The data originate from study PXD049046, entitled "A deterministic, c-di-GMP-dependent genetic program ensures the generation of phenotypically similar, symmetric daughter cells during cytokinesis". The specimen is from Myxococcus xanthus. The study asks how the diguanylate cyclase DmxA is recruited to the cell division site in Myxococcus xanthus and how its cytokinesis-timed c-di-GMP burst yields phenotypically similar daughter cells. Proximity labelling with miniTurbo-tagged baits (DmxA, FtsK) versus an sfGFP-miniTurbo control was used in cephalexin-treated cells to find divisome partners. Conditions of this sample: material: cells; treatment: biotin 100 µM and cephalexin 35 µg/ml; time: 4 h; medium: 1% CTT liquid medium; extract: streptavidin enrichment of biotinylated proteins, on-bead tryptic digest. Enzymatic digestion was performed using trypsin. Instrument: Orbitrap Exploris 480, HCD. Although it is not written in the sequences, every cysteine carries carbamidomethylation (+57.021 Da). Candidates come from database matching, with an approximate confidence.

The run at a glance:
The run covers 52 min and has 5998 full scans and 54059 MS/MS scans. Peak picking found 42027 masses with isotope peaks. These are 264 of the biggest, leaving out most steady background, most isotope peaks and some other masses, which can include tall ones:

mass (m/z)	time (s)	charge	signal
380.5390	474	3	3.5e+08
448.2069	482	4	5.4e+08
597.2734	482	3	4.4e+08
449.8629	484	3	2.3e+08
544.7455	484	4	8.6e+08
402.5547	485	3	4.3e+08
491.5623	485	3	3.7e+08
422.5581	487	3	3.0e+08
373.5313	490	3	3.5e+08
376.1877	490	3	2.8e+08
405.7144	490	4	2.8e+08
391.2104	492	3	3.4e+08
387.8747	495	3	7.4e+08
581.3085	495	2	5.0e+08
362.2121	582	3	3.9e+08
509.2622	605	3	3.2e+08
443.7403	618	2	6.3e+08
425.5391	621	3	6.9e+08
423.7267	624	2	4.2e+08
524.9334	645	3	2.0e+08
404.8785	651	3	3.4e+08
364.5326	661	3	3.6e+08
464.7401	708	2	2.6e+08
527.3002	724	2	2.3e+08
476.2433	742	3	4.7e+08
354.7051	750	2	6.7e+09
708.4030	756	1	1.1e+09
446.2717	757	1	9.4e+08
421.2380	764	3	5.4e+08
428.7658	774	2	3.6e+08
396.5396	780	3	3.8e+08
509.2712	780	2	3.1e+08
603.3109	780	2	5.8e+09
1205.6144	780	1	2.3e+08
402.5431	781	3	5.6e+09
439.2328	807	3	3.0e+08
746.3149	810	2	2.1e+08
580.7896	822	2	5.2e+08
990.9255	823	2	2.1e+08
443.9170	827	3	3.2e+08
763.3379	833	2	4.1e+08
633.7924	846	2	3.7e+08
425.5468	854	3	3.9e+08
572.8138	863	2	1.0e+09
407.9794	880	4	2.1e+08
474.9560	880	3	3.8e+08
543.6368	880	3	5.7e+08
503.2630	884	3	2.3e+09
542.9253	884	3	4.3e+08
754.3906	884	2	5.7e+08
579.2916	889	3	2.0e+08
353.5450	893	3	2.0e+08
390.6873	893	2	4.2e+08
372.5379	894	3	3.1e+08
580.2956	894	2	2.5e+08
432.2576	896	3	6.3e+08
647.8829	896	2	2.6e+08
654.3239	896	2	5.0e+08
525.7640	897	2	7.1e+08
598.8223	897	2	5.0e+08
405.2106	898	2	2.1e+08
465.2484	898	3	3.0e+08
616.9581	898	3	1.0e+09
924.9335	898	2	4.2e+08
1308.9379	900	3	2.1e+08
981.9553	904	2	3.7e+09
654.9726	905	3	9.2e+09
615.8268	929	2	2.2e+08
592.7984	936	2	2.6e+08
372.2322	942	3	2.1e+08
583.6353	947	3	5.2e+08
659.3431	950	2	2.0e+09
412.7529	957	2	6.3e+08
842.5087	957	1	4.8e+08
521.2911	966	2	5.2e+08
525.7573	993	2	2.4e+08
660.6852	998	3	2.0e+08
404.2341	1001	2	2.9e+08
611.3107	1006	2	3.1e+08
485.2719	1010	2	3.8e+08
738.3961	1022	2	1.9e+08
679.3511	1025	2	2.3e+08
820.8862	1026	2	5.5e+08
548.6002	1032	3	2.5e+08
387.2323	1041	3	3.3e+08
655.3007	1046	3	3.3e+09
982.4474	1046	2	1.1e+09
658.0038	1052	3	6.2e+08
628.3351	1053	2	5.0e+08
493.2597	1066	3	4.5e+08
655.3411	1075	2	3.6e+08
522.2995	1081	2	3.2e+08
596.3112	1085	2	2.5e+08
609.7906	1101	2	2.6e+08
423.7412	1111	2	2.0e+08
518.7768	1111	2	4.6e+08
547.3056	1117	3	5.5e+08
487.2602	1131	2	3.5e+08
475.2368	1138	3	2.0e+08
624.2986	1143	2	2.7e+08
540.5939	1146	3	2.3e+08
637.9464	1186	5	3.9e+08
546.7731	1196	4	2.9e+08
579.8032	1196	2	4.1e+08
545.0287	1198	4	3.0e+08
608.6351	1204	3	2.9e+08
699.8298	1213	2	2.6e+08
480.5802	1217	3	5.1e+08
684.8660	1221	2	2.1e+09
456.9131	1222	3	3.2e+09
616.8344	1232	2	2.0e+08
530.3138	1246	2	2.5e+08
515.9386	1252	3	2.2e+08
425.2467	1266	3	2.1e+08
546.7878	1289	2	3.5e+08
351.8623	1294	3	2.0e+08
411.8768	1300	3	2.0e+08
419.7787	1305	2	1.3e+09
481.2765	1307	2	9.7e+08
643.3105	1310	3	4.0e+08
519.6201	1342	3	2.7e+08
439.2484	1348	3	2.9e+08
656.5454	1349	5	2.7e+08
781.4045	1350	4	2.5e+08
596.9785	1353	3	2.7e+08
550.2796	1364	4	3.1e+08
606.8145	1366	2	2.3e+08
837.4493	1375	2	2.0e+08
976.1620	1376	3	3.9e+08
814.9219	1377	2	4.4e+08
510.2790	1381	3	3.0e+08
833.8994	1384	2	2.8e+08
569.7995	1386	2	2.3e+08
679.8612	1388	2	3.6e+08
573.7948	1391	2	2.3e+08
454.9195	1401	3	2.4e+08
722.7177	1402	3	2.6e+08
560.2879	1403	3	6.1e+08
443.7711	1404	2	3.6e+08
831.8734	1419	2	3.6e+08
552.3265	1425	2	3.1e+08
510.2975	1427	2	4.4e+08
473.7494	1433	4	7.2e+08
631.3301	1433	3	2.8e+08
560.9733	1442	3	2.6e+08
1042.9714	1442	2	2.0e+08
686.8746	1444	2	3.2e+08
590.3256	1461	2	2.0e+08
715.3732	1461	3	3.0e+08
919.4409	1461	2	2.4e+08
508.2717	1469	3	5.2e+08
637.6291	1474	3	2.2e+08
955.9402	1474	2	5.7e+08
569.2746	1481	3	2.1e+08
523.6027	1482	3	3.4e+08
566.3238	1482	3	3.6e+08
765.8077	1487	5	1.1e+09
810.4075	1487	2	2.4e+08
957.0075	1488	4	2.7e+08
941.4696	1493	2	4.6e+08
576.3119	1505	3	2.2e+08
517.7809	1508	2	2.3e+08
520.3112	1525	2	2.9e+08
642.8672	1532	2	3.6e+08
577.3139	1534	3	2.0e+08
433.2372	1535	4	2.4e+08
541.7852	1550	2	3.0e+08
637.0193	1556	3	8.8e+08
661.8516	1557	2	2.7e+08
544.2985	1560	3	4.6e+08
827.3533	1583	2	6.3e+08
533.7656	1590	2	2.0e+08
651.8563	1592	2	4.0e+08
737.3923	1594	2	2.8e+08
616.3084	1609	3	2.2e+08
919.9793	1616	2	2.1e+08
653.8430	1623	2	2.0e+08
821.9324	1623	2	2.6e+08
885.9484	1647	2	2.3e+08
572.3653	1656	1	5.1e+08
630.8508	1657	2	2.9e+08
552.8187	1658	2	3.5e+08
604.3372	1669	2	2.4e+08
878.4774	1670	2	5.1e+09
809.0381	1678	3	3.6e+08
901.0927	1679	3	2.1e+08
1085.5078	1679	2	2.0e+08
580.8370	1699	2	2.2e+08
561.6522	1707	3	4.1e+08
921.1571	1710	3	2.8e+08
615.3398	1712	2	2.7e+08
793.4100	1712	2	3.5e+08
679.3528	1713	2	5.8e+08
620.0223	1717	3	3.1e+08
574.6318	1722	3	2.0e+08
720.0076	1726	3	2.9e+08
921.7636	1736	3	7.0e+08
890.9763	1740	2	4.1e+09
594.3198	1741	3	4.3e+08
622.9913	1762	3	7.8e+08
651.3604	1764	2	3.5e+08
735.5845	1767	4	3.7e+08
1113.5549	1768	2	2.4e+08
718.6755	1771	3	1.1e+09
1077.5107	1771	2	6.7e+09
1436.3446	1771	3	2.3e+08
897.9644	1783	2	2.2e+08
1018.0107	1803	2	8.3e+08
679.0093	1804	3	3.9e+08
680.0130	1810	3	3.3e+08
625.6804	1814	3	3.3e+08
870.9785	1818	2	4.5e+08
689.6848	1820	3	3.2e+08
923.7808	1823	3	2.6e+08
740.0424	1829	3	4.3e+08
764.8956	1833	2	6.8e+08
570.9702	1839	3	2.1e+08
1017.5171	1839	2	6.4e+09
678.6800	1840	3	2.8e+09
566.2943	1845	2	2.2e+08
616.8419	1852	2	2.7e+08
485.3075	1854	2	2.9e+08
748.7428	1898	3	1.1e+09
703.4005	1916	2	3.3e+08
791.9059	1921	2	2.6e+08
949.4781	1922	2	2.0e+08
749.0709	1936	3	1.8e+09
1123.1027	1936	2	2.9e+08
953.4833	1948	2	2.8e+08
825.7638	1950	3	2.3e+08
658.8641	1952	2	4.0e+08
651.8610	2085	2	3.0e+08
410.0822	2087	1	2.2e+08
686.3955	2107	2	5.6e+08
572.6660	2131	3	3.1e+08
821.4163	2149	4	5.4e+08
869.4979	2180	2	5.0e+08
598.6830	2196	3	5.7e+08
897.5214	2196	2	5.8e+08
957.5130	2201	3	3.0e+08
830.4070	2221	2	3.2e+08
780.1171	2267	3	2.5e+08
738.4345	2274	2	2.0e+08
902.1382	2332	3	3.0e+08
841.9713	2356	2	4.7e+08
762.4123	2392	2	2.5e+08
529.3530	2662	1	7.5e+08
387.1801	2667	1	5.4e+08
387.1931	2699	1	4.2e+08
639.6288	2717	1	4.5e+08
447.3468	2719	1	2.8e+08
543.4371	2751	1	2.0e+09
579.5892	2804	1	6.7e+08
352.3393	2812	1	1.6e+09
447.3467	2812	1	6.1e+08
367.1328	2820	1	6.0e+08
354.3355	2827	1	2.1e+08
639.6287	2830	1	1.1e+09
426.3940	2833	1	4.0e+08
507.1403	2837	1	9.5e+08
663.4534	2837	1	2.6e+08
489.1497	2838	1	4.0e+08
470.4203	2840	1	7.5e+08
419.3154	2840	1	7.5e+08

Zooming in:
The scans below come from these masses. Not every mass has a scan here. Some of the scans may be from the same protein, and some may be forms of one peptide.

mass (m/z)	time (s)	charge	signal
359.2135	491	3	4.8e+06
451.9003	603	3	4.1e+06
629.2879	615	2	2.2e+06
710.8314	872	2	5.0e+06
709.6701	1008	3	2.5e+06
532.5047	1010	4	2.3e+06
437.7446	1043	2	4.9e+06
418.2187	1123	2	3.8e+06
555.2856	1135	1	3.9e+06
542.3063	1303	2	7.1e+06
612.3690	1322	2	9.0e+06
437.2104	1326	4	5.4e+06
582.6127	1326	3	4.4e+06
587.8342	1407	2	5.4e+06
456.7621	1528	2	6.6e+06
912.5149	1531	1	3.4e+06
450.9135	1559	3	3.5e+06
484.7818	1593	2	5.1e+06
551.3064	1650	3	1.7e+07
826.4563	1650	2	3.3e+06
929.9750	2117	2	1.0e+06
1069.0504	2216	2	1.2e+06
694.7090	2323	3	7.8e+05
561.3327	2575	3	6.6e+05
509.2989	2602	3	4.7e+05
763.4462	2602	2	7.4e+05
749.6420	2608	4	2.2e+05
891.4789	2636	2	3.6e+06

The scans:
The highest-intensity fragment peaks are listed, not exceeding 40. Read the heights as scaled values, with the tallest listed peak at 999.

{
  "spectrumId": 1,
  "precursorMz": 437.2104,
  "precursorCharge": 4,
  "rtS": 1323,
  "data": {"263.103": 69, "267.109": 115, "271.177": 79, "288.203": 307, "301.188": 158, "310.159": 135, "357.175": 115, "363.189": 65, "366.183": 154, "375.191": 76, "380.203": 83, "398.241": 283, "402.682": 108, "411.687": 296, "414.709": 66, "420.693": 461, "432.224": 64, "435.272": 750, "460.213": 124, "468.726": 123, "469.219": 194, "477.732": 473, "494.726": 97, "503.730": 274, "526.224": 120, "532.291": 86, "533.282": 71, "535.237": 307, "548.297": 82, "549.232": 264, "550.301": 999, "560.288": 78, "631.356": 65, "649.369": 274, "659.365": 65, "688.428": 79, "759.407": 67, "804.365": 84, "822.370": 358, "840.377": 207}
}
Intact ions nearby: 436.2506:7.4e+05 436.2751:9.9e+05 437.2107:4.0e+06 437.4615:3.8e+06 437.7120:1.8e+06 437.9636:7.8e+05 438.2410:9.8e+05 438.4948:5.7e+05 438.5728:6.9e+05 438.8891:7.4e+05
Annotated peaks: [(288.203, "y2 +LR"), (435.272, "y3 +F"), (550.301, "y4 +D"), (649.369, "y5 +V"), (267.109, "b2 +EH"), (840.377, "b7"), (420.693, "b7^2+"), (469.219, "b8^2+ +P"), (549.232, "b9^2+ +C"), (271.177, "y2-NH3"), (532.291, "y4-H2O"), (631.356, "y5-H2O"), (822.370, "b7-H2O"), (411.687, "b7-H2O^2+"), (460.213, "b8-H2O^2+"), (263.103, "internal-DF")]
Ranking:
1) EHLRGCSPCVDFLR | 99%
Source protein: Putative zinc-finger domain-containing protein (BHS09_32455, A0AAE6G813)

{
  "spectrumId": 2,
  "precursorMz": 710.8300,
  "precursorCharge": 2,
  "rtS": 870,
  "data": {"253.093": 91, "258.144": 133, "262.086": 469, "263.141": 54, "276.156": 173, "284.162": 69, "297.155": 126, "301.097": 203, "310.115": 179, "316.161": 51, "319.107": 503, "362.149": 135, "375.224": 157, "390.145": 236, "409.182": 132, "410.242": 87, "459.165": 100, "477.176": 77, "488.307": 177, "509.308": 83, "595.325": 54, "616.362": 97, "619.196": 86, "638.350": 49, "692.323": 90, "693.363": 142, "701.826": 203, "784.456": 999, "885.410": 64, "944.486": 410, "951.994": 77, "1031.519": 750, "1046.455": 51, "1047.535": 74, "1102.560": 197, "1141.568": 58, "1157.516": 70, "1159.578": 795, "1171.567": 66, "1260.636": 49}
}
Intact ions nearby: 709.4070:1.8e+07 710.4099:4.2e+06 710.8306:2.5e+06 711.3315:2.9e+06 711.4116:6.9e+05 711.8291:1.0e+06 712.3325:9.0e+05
Annotated peaks: [(276.156, "y2 +EK"), (375.224, "y3 +V"), (488.307, "y4 +L"), (616.362, "y5 +Q"), (784.456, "y7 +PA"), (944.486, "y8 +C"), (1031.519, "y9 +S"), (1102.560, "y10 +A"), (1159.578, "y11 +G"), (1260.636, "y12 +T"), (262.086, "b2 +CT"), (319.107, "b3 +G"), (390.145, "b4 +A"), (477.176, "b5 +S"), (258.144, "y2-H2O"), (1141.568, "y11-H2O"), (301.097, "b3-H2O"), (459.165, "b5-H2O"), (619.196, "b6-H2O"), (362.149, "a4"), (701.826, "parent-H2O^2+"), (297.155, "internal-PAQ"), (410.242, "internal-PAQL"), (509.308, "internal-PAQLV"), (638.350, "internal-PAQLVE")]
Ranking:
1) CTGASCPAQLVEK | 99%
Source protein: DNA ligase (ligA, Q1D0P7)

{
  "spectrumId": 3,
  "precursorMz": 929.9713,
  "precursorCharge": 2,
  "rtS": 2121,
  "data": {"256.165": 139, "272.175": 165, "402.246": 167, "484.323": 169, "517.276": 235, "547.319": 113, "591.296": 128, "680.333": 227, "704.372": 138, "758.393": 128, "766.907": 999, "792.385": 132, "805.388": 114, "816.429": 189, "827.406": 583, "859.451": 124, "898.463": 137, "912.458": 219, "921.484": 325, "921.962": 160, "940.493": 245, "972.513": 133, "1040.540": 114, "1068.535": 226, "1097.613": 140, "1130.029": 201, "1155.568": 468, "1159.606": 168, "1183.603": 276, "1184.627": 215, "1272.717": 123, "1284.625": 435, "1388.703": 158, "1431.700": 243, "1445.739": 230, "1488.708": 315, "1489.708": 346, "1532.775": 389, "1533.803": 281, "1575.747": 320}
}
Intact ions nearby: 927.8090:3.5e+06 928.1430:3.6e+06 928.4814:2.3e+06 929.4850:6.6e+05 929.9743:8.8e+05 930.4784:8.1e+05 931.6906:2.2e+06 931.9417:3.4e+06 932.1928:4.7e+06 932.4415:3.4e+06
Annotated peaks: [(402.246, "y3 +NLR"), (517.276, "y4 +D"), (680.333, "y5 +Y"), (827.406, "y6 +F"), (940.493, "y7 +I"), (1068.535, "y8 +Q"), (1155.568, "y9 +S"), (1284.625, "y10 +E"), (1431.700, "y11 +F"), (1488.708, "y12 +G"), (1575.747, "y13 +S"), (704.372, "b7"), (1489.708, "y12 isotope")]
Ranking:
1) LGLSGFESQIFYDNLR | 99%
Source protein: Farnesoic acid O-methyl transferase domain-containing protein (MXAN_5867, Q1D019)

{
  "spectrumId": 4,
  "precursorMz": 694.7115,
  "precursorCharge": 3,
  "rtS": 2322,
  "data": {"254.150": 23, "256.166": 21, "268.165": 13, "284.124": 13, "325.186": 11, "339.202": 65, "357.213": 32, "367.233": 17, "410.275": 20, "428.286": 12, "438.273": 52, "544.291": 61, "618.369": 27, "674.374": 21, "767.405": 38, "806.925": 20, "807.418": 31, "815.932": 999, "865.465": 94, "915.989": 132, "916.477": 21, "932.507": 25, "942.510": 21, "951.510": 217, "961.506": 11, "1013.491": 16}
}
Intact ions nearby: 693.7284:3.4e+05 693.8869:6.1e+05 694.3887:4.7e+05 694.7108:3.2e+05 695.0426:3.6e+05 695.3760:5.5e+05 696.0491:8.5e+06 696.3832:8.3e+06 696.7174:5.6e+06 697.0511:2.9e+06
Annotated peaks: [(932.507, "y16^2+")]
Ranking:
1) AFADLYALTKEDLLTLER | 60%
Source protein: DNA ligase (ligA, Q1D0P7), if the peptide is right

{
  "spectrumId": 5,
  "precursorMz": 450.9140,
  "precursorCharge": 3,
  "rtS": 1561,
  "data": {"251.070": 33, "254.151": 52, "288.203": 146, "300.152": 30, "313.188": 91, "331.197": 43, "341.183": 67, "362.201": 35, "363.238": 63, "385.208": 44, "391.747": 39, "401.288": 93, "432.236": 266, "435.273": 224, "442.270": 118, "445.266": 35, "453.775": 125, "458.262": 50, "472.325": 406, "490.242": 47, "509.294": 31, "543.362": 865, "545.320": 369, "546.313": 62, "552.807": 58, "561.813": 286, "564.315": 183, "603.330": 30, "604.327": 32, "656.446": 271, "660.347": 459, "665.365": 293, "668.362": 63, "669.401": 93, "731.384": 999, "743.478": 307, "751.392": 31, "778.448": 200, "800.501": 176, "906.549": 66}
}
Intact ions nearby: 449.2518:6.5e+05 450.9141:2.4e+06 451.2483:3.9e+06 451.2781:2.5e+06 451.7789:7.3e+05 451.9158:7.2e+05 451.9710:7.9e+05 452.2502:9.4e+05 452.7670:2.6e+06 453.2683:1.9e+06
Annotated peaks: [(288.203, "y2 +LR"), (435.273, "y3 +F"), (564.315, "y4 +E"), (665.365, "y5 +T"), (778.448, "y6 +L"), (906.549, "y7 +K"), (453.775, "y7^2+"), (561.813, "y9^2+ +SE"), (445.266, "y7-NH3^2+"), (509.294, "y8-H2O^2+"), (552.807, "y9-H2O^2+"), (668.362, "b6-H2O"), (385.208, "b7-H2O^2+"), (458.262, "internal-SEKL")]
Ranking:
1) EVSEKLTEFLR | 99%
Source protein: Putative zinc-finger domain-containing protein (BHS09_32455, A0AAE6G813)
Probable second peptide in the scan: TGSLAALLR, charge 2, m/z 451.28; its peaks: y3 401.288, y4 472.325, y5 543.362, y6 656.446, y7 743.478, y8 800.501

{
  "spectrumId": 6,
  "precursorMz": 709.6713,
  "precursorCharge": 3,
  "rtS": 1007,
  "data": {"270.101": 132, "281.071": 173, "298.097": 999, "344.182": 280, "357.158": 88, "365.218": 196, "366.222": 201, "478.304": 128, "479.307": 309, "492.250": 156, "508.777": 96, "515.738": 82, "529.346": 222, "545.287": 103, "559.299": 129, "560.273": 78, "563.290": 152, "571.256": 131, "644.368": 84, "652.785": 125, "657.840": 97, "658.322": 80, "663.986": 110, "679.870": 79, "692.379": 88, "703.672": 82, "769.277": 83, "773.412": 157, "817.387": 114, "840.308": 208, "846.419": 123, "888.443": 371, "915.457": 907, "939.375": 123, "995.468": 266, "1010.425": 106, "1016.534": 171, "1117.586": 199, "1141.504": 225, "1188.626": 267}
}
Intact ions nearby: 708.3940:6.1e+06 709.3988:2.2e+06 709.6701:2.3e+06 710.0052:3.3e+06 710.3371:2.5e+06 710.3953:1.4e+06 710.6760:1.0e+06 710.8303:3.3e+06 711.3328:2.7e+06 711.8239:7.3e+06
Annotated peaks: [(529.346, "y5"), (644.368, "y6 +D"), (773.412, "y7 +E"), (888.443, "y8 +D"), (1016.534, "y9 +K"), (508.777, "y9^2+"), (1117.586, "y10 +T"), (559.299, "y10^2+"), (1188.626, "y11 +A"), (679.870, "y13^2+ +AV"), (817.387, "y15^2+ +CD"), (915.457, "y17^2+ +PV"), (995.468, "y18^2+ +C"), (663.986, "y18^3+"), (298.097, "b2 +HC"), (769.277, "b6"), (840.308, "b7 +A"), (939.375, "b8 +V"), (1010.425, "b9 +A"), (270.101, "a2"), (703.672, "parent-H2O^3+"), (357.158, "internal-CPV")]
Ranking:
1) HCPVCDAVATKDEDGAIIR | 99%
Source protein: DNA ligase (ligA, Q1D0P7)

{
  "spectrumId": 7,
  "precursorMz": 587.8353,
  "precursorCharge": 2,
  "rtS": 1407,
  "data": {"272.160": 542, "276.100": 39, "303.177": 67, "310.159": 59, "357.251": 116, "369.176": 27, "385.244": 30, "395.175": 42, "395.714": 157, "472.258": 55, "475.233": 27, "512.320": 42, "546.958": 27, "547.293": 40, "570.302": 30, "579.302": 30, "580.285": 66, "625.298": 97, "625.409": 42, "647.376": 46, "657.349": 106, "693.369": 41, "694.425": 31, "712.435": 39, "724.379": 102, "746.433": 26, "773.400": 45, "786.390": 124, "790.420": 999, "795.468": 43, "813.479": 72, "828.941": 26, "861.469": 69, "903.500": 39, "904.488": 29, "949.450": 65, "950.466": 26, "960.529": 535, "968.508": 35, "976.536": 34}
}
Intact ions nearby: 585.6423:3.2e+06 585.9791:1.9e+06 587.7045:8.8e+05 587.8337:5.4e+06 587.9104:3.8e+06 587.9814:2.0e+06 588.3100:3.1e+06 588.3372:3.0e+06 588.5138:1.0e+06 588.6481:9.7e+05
Annotated peaks: [(580.285, "y4"), (693.369, "y5 +I"), (790.420, "y6 +P"), (395.714, "y6^2+"), (903.500, "y7 +L"), (960.529, "y8 +G"), (272.160, "b3 +TLG"), (385.244, "b4 +L"), (773.400, "y6-NH3"), (472.258, "y8-NH3^2+"), (357.251, "a4")]
Ranking:
1) TLGLPINQYR | 99%
Source protein: DNA ligase (ligA, Q1D0P7)

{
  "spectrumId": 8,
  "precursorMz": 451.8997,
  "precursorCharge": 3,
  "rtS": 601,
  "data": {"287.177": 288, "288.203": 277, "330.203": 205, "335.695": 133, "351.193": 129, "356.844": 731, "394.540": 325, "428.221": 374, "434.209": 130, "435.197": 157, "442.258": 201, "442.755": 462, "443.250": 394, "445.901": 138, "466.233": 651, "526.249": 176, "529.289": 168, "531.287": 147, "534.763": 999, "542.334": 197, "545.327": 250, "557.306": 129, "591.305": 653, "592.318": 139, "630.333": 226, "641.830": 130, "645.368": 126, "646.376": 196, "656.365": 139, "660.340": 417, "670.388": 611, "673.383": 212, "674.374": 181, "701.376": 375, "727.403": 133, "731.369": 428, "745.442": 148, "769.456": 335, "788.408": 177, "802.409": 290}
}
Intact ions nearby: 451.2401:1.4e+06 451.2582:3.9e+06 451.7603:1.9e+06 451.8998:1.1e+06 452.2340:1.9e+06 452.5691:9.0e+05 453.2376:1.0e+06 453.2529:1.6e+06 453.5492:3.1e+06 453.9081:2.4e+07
Annotated peaks: [(287.177, "y4^2+"), (466.233, "y7^2+ +NED"), (534.763, "y8^2+ +H"), (356.844, "y8^3+"), (591.305, "y9^2+ +L"), (394.540, "y9^3+"), (641.830, "y10^2+ +T"), (428.221, "y10^3+"), (526.249, "y8-NH3^2+"), (445.901, "parent-H2O^3+")]
Ranking:
1) ATLHNEDELRR | 99%
Source protein: DNA ligase (ligA, Q1D0P7)

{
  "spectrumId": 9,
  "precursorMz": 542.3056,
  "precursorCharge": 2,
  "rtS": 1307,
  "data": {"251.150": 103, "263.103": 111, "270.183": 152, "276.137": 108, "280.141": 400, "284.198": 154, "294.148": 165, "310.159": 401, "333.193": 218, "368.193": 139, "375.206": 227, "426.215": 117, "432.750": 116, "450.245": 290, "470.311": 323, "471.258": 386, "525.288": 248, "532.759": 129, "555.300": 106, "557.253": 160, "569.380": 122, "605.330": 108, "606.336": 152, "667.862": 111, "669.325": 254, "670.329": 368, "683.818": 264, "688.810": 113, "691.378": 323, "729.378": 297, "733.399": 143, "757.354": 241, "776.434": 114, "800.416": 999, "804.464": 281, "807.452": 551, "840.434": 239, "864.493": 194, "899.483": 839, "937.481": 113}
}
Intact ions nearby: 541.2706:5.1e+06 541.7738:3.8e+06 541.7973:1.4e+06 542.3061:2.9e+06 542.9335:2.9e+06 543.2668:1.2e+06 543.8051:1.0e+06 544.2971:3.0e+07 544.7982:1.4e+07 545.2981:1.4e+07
Annotated peaks: [(375.206, "y3 +MPK"), (729.378, "y4 +K[+226.0776]"), (800.416, "y5 +A"), (899.483, "y6 +V"), (450.245, "y6^2+"), (284.198, "b3 +ALV"), (525.288, "internal-VAK[+226.0776]"), (557.253, "internal-AK[+226.0776]M")]
Ranking:
1) ALVAK[+226.0776]MPK | 85%
Source protein: Putative zinc-finger domain-containing protein (BHS09_32455, A0AAE6G813)

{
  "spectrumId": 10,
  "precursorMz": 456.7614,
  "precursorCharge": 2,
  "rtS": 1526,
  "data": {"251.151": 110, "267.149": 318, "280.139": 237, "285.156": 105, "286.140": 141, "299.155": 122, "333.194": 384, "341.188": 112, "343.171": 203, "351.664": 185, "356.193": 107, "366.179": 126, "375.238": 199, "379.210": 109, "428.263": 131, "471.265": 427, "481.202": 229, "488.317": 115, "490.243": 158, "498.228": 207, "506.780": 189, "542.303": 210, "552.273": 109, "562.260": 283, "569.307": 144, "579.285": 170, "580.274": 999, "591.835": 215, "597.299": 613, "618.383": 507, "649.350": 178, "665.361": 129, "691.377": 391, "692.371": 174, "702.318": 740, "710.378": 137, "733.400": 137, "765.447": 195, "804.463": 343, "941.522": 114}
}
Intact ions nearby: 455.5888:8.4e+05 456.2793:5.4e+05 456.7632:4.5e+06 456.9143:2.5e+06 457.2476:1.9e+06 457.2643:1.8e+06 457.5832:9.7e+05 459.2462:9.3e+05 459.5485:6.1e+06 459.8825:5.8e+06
Annotated peaks: [(618.383, "y6"), (765.447, "y7 +F"), (267.149, "a2")]
Ranking:
1) FFTSLGLK | 90%
Source protein: M2 family metallopeptidase (HNV28_01765, A0A7Y4MNS5)
Probable second peptide in the scan: ADVAAHITGTVWK, charge 3, m/z 456.91; its peaks: b3 286.140, y2 333.194, y6 691.377, y7 804.463, y8 941.522

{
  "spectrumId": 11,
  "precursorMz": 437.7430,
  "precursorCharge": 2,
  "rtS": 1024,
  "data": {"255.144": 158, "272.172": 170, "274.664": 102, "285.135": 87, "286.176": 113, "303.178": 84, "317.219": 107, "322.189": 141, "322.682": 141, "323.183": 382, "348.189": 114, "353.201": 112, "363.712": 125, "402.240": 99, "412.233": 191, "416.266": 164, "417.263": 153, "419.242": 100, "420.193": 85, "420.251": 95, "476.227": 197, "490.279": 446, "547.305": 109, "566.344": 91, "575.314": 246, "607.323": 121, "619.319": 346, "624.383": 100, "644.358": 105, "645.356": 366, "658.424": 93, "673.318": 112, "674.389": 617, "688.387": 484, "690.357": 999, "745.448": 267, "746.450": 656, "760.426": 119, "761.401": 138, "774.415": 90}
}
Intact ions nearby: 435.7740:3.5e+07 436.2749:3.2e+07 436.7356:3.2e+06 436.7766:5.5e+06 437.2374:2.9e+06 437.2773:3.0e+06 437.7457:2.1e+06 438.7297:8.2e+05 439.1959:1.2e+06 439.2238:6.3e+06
Annotated peaks: [(272.172, "y2 +PR"), (419.242, "y3 +F"), (490.279, "y4 +A"), (619.319, "y5 +E"), (690.357, "y6 +A"), (255.144, "y2-NH3")]
Ranking:
1) ALAEAFPR | 99%
Source protein: DNA ligase (ligA, Q1D0P7)

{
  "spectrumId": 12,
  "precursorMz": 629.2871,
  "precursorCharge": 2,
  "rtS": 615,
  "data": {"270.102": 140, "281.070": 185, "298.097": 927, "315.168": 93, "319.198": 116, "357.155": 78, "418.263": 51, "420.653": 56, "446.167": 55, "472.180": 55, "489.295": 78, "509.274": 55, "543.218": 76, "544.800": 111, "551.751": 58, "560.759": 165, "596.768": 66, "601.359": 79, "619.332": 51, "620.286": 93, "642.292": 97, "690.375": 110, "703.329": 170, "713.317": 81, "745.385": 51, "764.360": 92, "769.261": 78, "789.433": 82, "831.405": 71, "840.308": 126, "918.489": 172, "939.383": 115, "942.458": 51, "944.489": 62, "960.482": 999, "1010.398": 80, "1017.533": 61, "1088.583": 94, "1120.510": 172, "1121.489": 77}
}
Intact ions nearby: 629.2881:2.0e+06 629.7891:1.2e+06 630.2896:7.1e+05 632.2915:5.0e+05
Compared with scan 6, the neutral mass is about 869.43 Da lighter. Recurring here: that scan's b2, b6, b7 and b8. Shifted by that mass, divided by the ion's charge: that scan's y11 to 319.198 (y3 here), y18^2+ to 560.759 (y10^2+ here).
Annotated peaks: [(319.198, "y3 +ATK"), (418.263, "y4 +V"), (489.295, "y5 +A"), (764.360, "y7 +CD"), (960.482, "y9 +PV"), (1120.510, "y10 +C"), (560.759, "y10^2+"), (298.097, "b2 +HC"), (769.261, "b6"), (840.308, "b7 +A"), (420.653, "b7^2+"), (939.383, "b8 +V"), (942.458, "y9-H2O"), (551.751, "y10-H2O^2+"), (270.102, "a2"), (620.286, "parent-H2O^2+"), (446.167, "internal-VCDA"), (543.218, "internal-PVCDA"), (642.292, "internal-PVCDAV")]
Ranking:
1) HCPVCDAVATK | 99%
Source protein: DNA ligase (ligA, Q1D0P7)

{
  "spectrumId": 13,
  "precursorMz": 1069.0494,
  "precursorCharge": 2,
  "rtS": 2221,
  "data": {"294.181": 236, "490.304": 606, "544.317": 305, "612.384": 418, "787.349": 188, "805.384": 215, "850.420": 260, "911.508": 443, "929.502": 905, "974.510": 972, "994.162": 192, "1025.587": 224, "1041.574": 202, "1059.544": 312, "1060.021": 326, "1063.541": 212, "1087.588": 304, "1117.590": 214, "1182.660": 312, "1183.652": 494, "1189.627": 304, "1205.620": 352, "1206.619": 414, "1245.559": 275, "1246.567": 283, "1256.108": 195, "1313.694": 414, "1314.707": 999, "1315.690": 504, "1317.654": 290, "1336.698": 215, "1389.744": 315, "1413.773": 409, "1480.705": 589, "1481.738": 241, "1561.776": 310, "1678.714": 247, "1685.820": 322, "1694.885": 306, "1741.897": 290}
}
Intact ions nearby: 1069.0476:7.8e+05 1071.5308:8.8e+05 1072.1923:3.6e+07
Annotated peaks: [(294.181, "y2 +FK"), (490.304, "y4 +PV"), (929.502, "y9"), (1317.654, "y12 +ECV"), (1480.705, "y13 +Y"), (544.317, "b5"), (911.508, "y9-H2O")]
Ranking:
1) PLSVFLYECVPGEGVPVFK | 70%
Source protein: DNA ligase (ligA, Q1D0P7), if the peptide is right

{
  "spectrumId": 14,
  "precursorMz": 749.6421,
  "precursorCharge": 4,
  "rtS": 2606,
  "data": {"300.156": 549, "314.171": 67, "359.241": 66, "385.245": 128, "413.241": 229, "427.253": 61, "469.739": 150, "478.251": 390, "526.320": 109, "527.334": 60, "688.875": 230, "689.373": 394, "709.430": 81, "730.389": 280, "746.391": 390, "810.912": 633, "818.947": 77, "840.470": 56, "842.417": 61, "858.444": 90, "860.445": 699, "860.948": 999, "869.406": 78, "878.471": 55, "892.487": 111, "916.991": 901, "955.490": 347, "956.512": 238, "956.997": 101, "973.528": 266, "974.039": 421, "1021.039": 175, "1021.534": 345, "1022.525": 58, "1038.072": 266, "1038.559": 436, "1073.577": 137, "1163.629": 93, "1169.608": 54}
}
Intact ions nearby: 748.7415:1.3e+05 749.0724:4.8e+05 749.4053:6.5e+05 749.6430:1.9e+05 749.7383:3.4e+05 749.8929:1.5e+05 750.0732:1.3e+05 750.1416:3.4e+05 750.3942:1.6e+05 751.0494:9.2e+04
Annotated peaks: [(359.241, "y3 +AIR"), (730.389, "y6 +NQE"), (858.444, "y7 +Q"), (955.490, "y8 +P"), (478.251, "y8^2+"), (709.430, "b7"), (840.470, "b8 +M"), (818.947, "b15^2+"), (892.487, "b16^2+ +F"), (956.512, "b17^2+ +Q"), (1021.039, "b18^2+ +E"), (469.739, "y8-NH3^2+"), (1022.525, "b10-NH3"), (314.171, "internal-EAI"), (1021.534, "b18^2+ isotope")]
Ranking:
1) VKDVGPIMAQVIHTFFQEPQNQEAIR | 90%
Source protein: DNA ligase (ligA, Q1D0P7)

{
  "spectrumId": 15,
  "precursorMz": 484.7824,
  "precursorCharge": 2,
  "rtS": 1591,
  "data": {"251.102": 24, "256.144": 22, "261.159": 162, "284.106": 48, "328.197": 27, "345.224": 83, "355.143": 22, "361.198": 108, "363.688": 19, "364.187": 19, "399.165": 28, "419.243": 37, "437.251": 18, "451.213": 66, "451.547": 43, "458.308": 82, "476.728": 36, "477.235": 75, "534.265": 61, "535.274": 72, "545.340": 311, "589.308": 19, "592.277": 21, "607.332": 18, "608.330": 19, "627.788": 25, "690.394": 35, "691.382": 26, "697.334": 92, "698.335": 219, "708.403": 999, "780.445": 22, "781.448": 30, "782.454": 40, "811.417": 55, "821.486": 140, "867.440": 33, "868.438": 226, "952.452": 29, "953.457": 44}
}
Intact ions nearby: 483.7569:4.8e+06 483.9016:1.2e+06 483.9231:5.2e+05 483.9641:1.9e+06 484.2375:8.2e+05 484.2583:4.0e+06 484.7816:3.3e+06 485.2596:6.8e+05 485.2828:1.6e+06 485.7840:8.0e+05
Annotated peaks: [(345.224, "y3 +GIR"), (458.308, "y4 +L"), (545.340, "y5 +S"), (708.403, "y6 +Y"), (821.486, "y7 +L"), (261.159, "b2 +FL"), (328.197, "y3-NH3"), (690.394, "y6-H2O"), (691.382, "y6-NH3"), (251.102, "internal-YS"), (364.187, "internal-LYS")]
Ranking:
1) FLYSLGIR | 99%
Source protein: DNA ligase (ligA, Q1D0P7)

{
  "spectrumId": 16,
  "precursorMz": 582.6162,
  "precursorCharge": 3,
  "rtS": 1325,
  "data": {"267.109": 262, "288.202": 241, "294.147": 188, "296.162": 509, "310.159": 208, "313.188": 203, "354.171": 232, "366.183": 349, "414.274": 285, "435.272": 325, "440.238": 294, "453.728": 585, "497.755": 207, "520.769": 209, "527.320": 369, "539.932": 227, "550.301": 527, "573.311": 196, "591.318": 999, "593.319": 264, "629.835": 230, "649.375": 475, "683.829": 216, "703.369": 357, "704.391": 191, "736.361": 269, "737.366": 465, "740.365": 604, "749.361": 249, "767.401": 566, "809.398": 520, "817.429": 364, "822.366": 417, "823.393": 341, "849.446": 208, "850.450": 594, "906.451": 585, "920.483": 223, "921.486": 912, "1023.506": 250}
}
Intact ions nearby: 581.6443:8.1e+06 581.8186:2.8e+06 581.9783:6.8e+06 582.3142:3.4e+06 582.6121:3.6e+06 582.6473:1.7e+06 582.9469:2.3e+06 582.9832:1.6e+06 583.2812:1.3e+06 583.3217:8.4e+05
Same neutral mass as scan 1, at another charge and at about the same time. The peaks in common include that scan's b2, y2, y3 and y4.
Annotated peaks: [(288.202, "y2 +LR"), (435.272, "y3 +F"), (550.301, "y4 +D"), (809.398, "y6 +CV"), (906.451, "y7 +P"), (453.728, "y7^2+"), (683.829, "y11^2+"), (740.365, "y12^2+ +L"), (267.109, "b2 +EH"), (593.319, "b5 +LRG"), (822.366, "b7-H2O")]
Ranking:
1) EHLRGCSPCVDFLR | 90%
Source protein: Putative zinc-finger domain-containing protein (BHS09_32455, A0AAE6G813)
Probable second peptide in the scan: AGIALNDNFVK, charge 2, m/z 581.32; its peaks: b4 313.188, y6 736.361, y7 849.446, y8 920.483

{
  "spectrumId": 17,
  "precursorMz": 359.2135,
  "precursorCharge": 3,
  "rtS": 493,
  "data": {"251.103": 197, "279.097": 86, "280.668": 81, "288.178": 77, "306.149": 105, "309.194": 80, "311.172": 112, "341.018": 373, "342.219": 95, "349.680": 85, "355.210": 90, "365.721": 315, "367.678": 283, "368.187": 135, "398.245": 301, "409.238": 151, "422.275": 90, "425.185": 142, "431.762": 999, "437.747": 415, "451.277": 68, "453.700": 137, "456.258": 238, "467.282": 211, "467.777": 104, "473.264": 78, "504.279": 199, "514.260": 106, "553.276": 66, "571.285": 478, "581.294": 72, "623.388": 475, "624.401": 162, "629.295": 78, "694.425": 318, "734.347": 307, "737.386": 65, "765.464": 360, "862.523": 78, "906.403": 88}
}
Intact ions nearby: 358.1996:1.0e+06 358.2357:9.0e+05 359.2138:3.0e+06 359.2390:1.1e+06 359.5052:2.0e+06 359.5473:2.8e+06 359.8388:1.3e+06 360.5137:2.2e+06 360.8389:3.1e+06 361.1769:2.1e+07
Annotated peaks: [(398.245, "y4"), (623.388, "y6 +PK"), (694.425, "y7 +A"), (765.464, "y8 +A"), (862.523, "y9 +P"), (431.762, "y9^2+"), (288.178, "y9^3+"), (467.282, "y10^2+ +A"), (311.172, "b4"), (456.258, "b11-H2O^2+")]
Ranking:
1) AAAPAAPKPGPK | 99%
Source protein: ABC transporter (BHS09_11555, A0AAE6FYV3)

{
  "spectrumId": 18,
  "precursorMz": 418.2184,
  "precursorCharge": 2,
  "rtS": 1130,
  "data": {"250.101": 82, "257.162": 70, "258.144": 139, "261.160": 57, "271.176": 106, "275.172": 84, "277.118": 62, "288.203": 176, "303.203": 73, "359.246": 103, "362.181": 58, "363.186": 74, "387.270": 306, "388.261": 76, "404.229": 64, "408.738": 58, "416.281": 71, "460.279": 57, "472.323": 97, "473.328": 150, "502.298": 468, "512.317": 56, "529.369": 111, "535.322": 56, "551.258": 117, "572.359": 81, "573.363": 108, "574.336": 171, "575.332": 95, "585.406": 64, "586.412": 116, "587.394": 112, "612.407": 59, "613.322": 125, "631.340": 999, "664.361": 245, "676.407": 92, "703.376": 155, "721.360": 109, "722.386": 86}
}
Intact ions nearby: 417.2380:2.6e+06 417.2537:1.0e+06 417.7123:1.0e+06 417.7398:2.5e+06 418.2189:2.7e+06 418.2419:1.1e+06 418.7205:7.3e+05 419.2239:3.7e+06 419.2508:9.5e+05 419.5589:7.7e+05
Annotated peaks: [(288.203, "y2 +IR"), (387.270, "y3 +V"), (502.298, "y4 +D"), (631.340, "y5 +E"), (271.176, "y2-NH3"), (613.322, "y5-H2O"), (277.118, "internal-FE")]
Ranking:
1) GFEDVIR | 98%
Source protein: Xaa-Pro aminopeptidase (pepP, Q1DAR8)

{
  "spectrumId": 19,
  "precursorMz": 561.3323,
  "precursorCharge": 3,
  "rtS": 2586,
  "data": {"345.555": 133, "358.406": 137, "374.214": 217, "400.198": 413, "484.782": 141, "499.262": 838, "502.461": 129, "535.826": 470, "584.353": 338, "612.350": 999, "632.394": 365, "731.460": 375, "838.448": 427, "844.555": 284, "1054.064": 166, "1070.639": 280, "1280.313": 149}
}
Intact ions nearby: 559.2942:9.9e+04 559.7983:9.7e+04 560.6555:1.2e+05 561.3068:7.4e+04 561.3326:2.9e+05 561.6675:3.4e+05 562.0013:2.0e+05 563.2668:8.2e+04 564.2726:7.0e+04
Annotated peaks: [(632.394, "y6"), (731.460, "y7 +V"), (844.555, "y8 +I"), (1070.639, "y10 +PE"), (535.826, "y10^2+"), (400.198, "b4"), (499.262, "b5 +V"), (612.350, "b6 +I"), (838.448, "b8 +PE"), (584.353, "a6")]
Ranking:
1) RAGDVIPEIVSVVLSK | 90%
Source protein: DNA ligase (ligA, Q1D0P7)

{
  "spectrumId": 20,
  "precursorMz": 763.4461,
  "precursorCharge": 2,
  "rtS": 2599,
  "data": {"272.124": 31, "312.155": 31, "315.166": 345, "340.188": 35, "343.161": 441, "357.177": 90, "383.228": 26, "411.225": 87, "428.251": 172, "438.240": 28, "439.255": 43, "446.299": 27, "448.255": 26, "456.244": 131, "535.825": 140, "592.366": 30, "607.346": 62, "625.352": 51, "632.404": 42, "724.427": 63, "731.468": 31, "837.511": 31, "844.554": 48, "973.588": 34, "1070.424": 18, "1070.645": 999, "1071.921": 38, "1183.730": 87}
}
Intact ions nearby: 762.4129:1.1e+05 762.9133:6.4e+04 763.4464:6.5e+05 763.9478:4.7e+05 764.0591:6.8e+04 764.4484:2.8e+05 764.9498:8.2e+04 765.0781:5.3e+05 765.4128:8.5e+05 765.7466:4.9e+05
Relative to scan 19, the neutral mass is about 156.10 Da lighter. The peaks in common include that scan's y6, y7, y8, y10 and y10^2+. Moved by the same mass: that scan's b5 to 343.161 (b4 here), b6 to 456.244 (b5 here).
Annotated peaks: [(446.299, "y4"), (632.404, "y6 +SV"), (731.468, "y7 +V"), (844.554, "y8 +I"), (973.588, "y9 +E"), (1070.645, "y10 +P"), (535.825, "y10^2+"), (1183.730, "y11 +I"), (592.366, "y11^2+"), (343.161, "b4"), (456.244, "b5 +I"), (438.240, "b5-H2O"), (315.166, "a4"), (428.251, "a5"), (272.124, "internal-GDV"), (340.188, "internal-IPE"), (439.255, "internal-VIPE"), (625.352, "internal-PEIVSV")]
Ranking:
1) AGDVIPEIVSVVLSK | 99%
Source protein: DNA ligase (ligA, Q1D0P7)

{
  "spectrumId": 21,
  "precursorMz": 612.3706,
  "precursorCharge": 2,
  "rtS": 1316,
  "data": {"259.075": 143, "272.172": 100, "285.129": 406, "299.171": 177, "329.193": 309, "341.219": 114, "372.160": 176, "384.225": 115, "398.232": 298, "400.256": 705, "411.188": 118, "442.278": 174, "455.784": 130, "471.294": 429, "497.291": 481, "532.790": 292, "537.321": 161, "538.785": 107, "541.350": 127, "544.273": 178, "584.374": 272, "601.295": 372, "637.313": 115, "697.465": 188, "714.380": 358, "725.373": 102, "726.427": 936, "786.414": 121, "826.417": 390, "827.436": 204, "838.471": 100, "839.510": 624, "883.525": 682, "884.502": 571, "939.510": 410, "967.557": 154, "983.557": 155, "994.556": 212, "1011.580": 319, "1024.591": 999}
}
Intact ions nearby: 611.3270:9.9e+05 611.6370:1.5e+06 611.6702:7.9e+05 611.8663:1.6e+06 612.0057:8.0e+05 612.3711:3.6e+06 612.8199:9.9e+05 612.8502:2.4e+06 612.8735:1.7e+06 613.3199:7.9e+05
Annotated peaks: [(400.256, "y4"), (471.294, "y5 +A"), (584.374, "y6 +L"), (697.465, "y7 +L"), (883.525, "y9 +GE"), (1011.580, "y10 +Q"), (341.219, "b3 +VLQ"), (994.556, "y10-NH3"), (497.291, "y10-H2O^2+"), (299.171, "internal-LQG")]
Ranking:
1) VLQGELLAPGVK | 99%
Source protein: Farnesoic acid O-methyl transferase domain-containing protein (MXAN_5867, Q1D019)
Probable second peptide in the scan: VVGQLGQVLGPR, charge 2, m/z 611.87; its peaks: y2 272.172, y3 329.193, b4 384.225, y4 442.278, y5 541.350, y7 726.427, y8 839.510, y10 1024.591

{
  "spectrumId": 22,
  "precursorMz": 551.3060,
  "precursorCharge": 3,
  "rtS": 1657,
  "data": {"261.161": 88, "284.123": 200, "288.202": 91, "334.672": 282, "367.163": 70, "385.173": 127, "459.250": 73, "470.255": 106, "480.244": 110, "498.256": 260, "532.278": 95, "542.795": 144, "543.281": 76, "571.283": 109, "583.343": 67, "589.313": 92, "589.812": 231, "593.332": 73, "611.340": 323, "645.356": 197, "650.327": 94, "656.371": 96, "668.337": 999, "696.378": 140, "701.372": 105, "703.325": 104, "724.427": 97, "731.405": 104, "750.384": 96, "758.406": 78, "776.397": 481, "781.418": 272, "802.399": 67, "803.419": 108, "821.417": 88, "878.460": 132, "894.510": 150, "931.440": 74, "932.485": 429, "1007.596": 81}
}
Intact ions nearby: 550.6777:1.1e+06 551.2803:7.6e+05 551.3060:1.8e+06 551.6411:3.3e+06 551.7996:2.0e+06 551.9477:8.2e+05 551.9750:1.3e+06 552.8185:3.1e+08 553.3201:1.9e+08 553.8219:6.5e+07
Annotated peaks: [(571.283, "y5"), (668.337, "y6 +P"), (334.672, "y6^2+"), (781.418, "y7 +I"), (894.510, "y8 +I"), (1007.596, "y9 +L"), (696.378, "y13^2+"), (261.161, "b2 +LF"), (758.406, "b7"), (650.327, "y6-H2O"), (284.123, "internal-PGE"), (385.173, "internal-PGET"), (498.256, "internal-PGETL"), (611.340, "internal-PGETLI")]
Ranking:
1) LFPGETLIIPTGHEK | 90%
Source protein: Xaa-Pro aminopeptidase (pepP, Q1DAR8)

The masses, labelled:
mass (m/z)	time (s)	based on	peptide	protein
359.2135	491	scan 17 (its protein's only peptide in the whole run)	AAAPAAPKPGPK	ABC transporter (A0AAE6FYV3) (rests on one peptide)
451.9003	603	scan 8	ATLHNEDELRR	ligA
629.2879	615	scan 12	HCPVCDAVATK	ligA
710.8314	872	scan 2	CTGASCPAQLVEK	ligA
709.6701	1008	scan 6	HCPVCDAVATKDEDGAIIR	ligA
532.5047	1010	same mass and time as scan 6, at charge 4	HCPVCDAVATKDEDGAIIR	ligA
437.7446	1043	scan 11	ALAEAFPR	ligA
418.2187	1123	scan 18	GFEDVIR	pepP
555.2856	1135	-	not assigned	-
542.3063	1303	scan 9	ALVAK[+226.0776]MPK	Putative zinc-finger domain-containing protein (A0AAE6G813)
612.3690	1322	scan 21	VLQGELLAPGVK	Farnesoic acid O-methyl transferase domain-containing protein (Q1D019)
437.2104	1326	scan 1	EHLRGCSPCVDFLR	Putative zinc-finger domain-containing protein (A0AAE6G813)
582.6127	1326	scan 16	EHLRGCSPCVDFLR	Putative zinc-finger domain-containing protein (A0AAE6G813)
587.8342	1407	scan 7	TLGLPINQYR	ligA
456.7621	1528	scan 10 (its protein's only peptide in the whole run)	FFTSLGLK	M2 family metallopeptidase (A0A7Y4MNS5) (rests on one peptide)
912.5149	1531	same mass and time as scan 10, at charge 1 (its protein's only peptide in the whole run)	FFTSLGLK	M2 family metallopeptidase (A0A7Y4MNS5) (rests on one peptide)
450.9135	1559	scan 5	EVSEKLTEFLR	Putative zinc-finger domain-containing protein (A0AAE6G813)
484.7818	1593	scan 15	FLYSLGIR	ligA
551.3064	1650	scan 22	LFPGETLIIPTGHEK	pepP
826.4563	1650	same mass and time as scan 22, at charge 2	LFPGETLIIPTGHEK	pepP
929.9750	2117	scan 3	LGLSGFESQIFYDNLR	Farnesoic acid O-methyl transferase domain-containing protein (Q1D019)
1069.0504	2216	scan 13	PLSVFLYECVPGEGVPVFK (uncertain)	ligA, if the peptide is right
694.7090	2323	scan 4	AFADLYALTKEDLLTLER (uncertain)	ligA, if the peptide is right
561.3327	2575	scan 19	RAGDVIPEIVSVVLSK	ligA
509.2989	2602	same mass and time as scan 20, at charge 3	AGDVIPEIVSVVLSK	ligA
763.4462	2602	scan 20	AGDVIPEIVSVVLSK	ligA
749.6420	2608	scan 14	VKDVGPIMAQVIHTFFQEPQNQEAIR	ligA
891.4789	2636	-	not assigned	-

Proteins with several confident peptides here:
- Scans 1, 5, 9 and 16: 3 peptides of Putative zinc-finger domain-containing protein (BHS09_32455, A0AAE6G813). These scans cover residues 29-42 and 54-72 of its 79 residues.
- Scans 2, 6, 7, 8, 11, 12, 14, 15, 19 and 20: 10 peptides of DNA ligase (ligA, Q1D0P7). These scans cover residues 253-262, 360-370, 383-398, 411-442, 514-521, 530-537 and 552-577 of its 672 residues. Scans 4 and 13 may belong here too.
- Scans 3 and 21: 2 peptides of Farnesoic acid O-methyl transferase domain-containing protein (MXAN_5867, Q1D019). These scans cover residues 96-107 and 256-271 of its 478 residues.
- Scans 18 and 22: 2 peptides of Xaa-Pro aminopeptidase (pepP, Q1DAR8). These scans cover residues 83-97 and 256-262 of its 516 residues.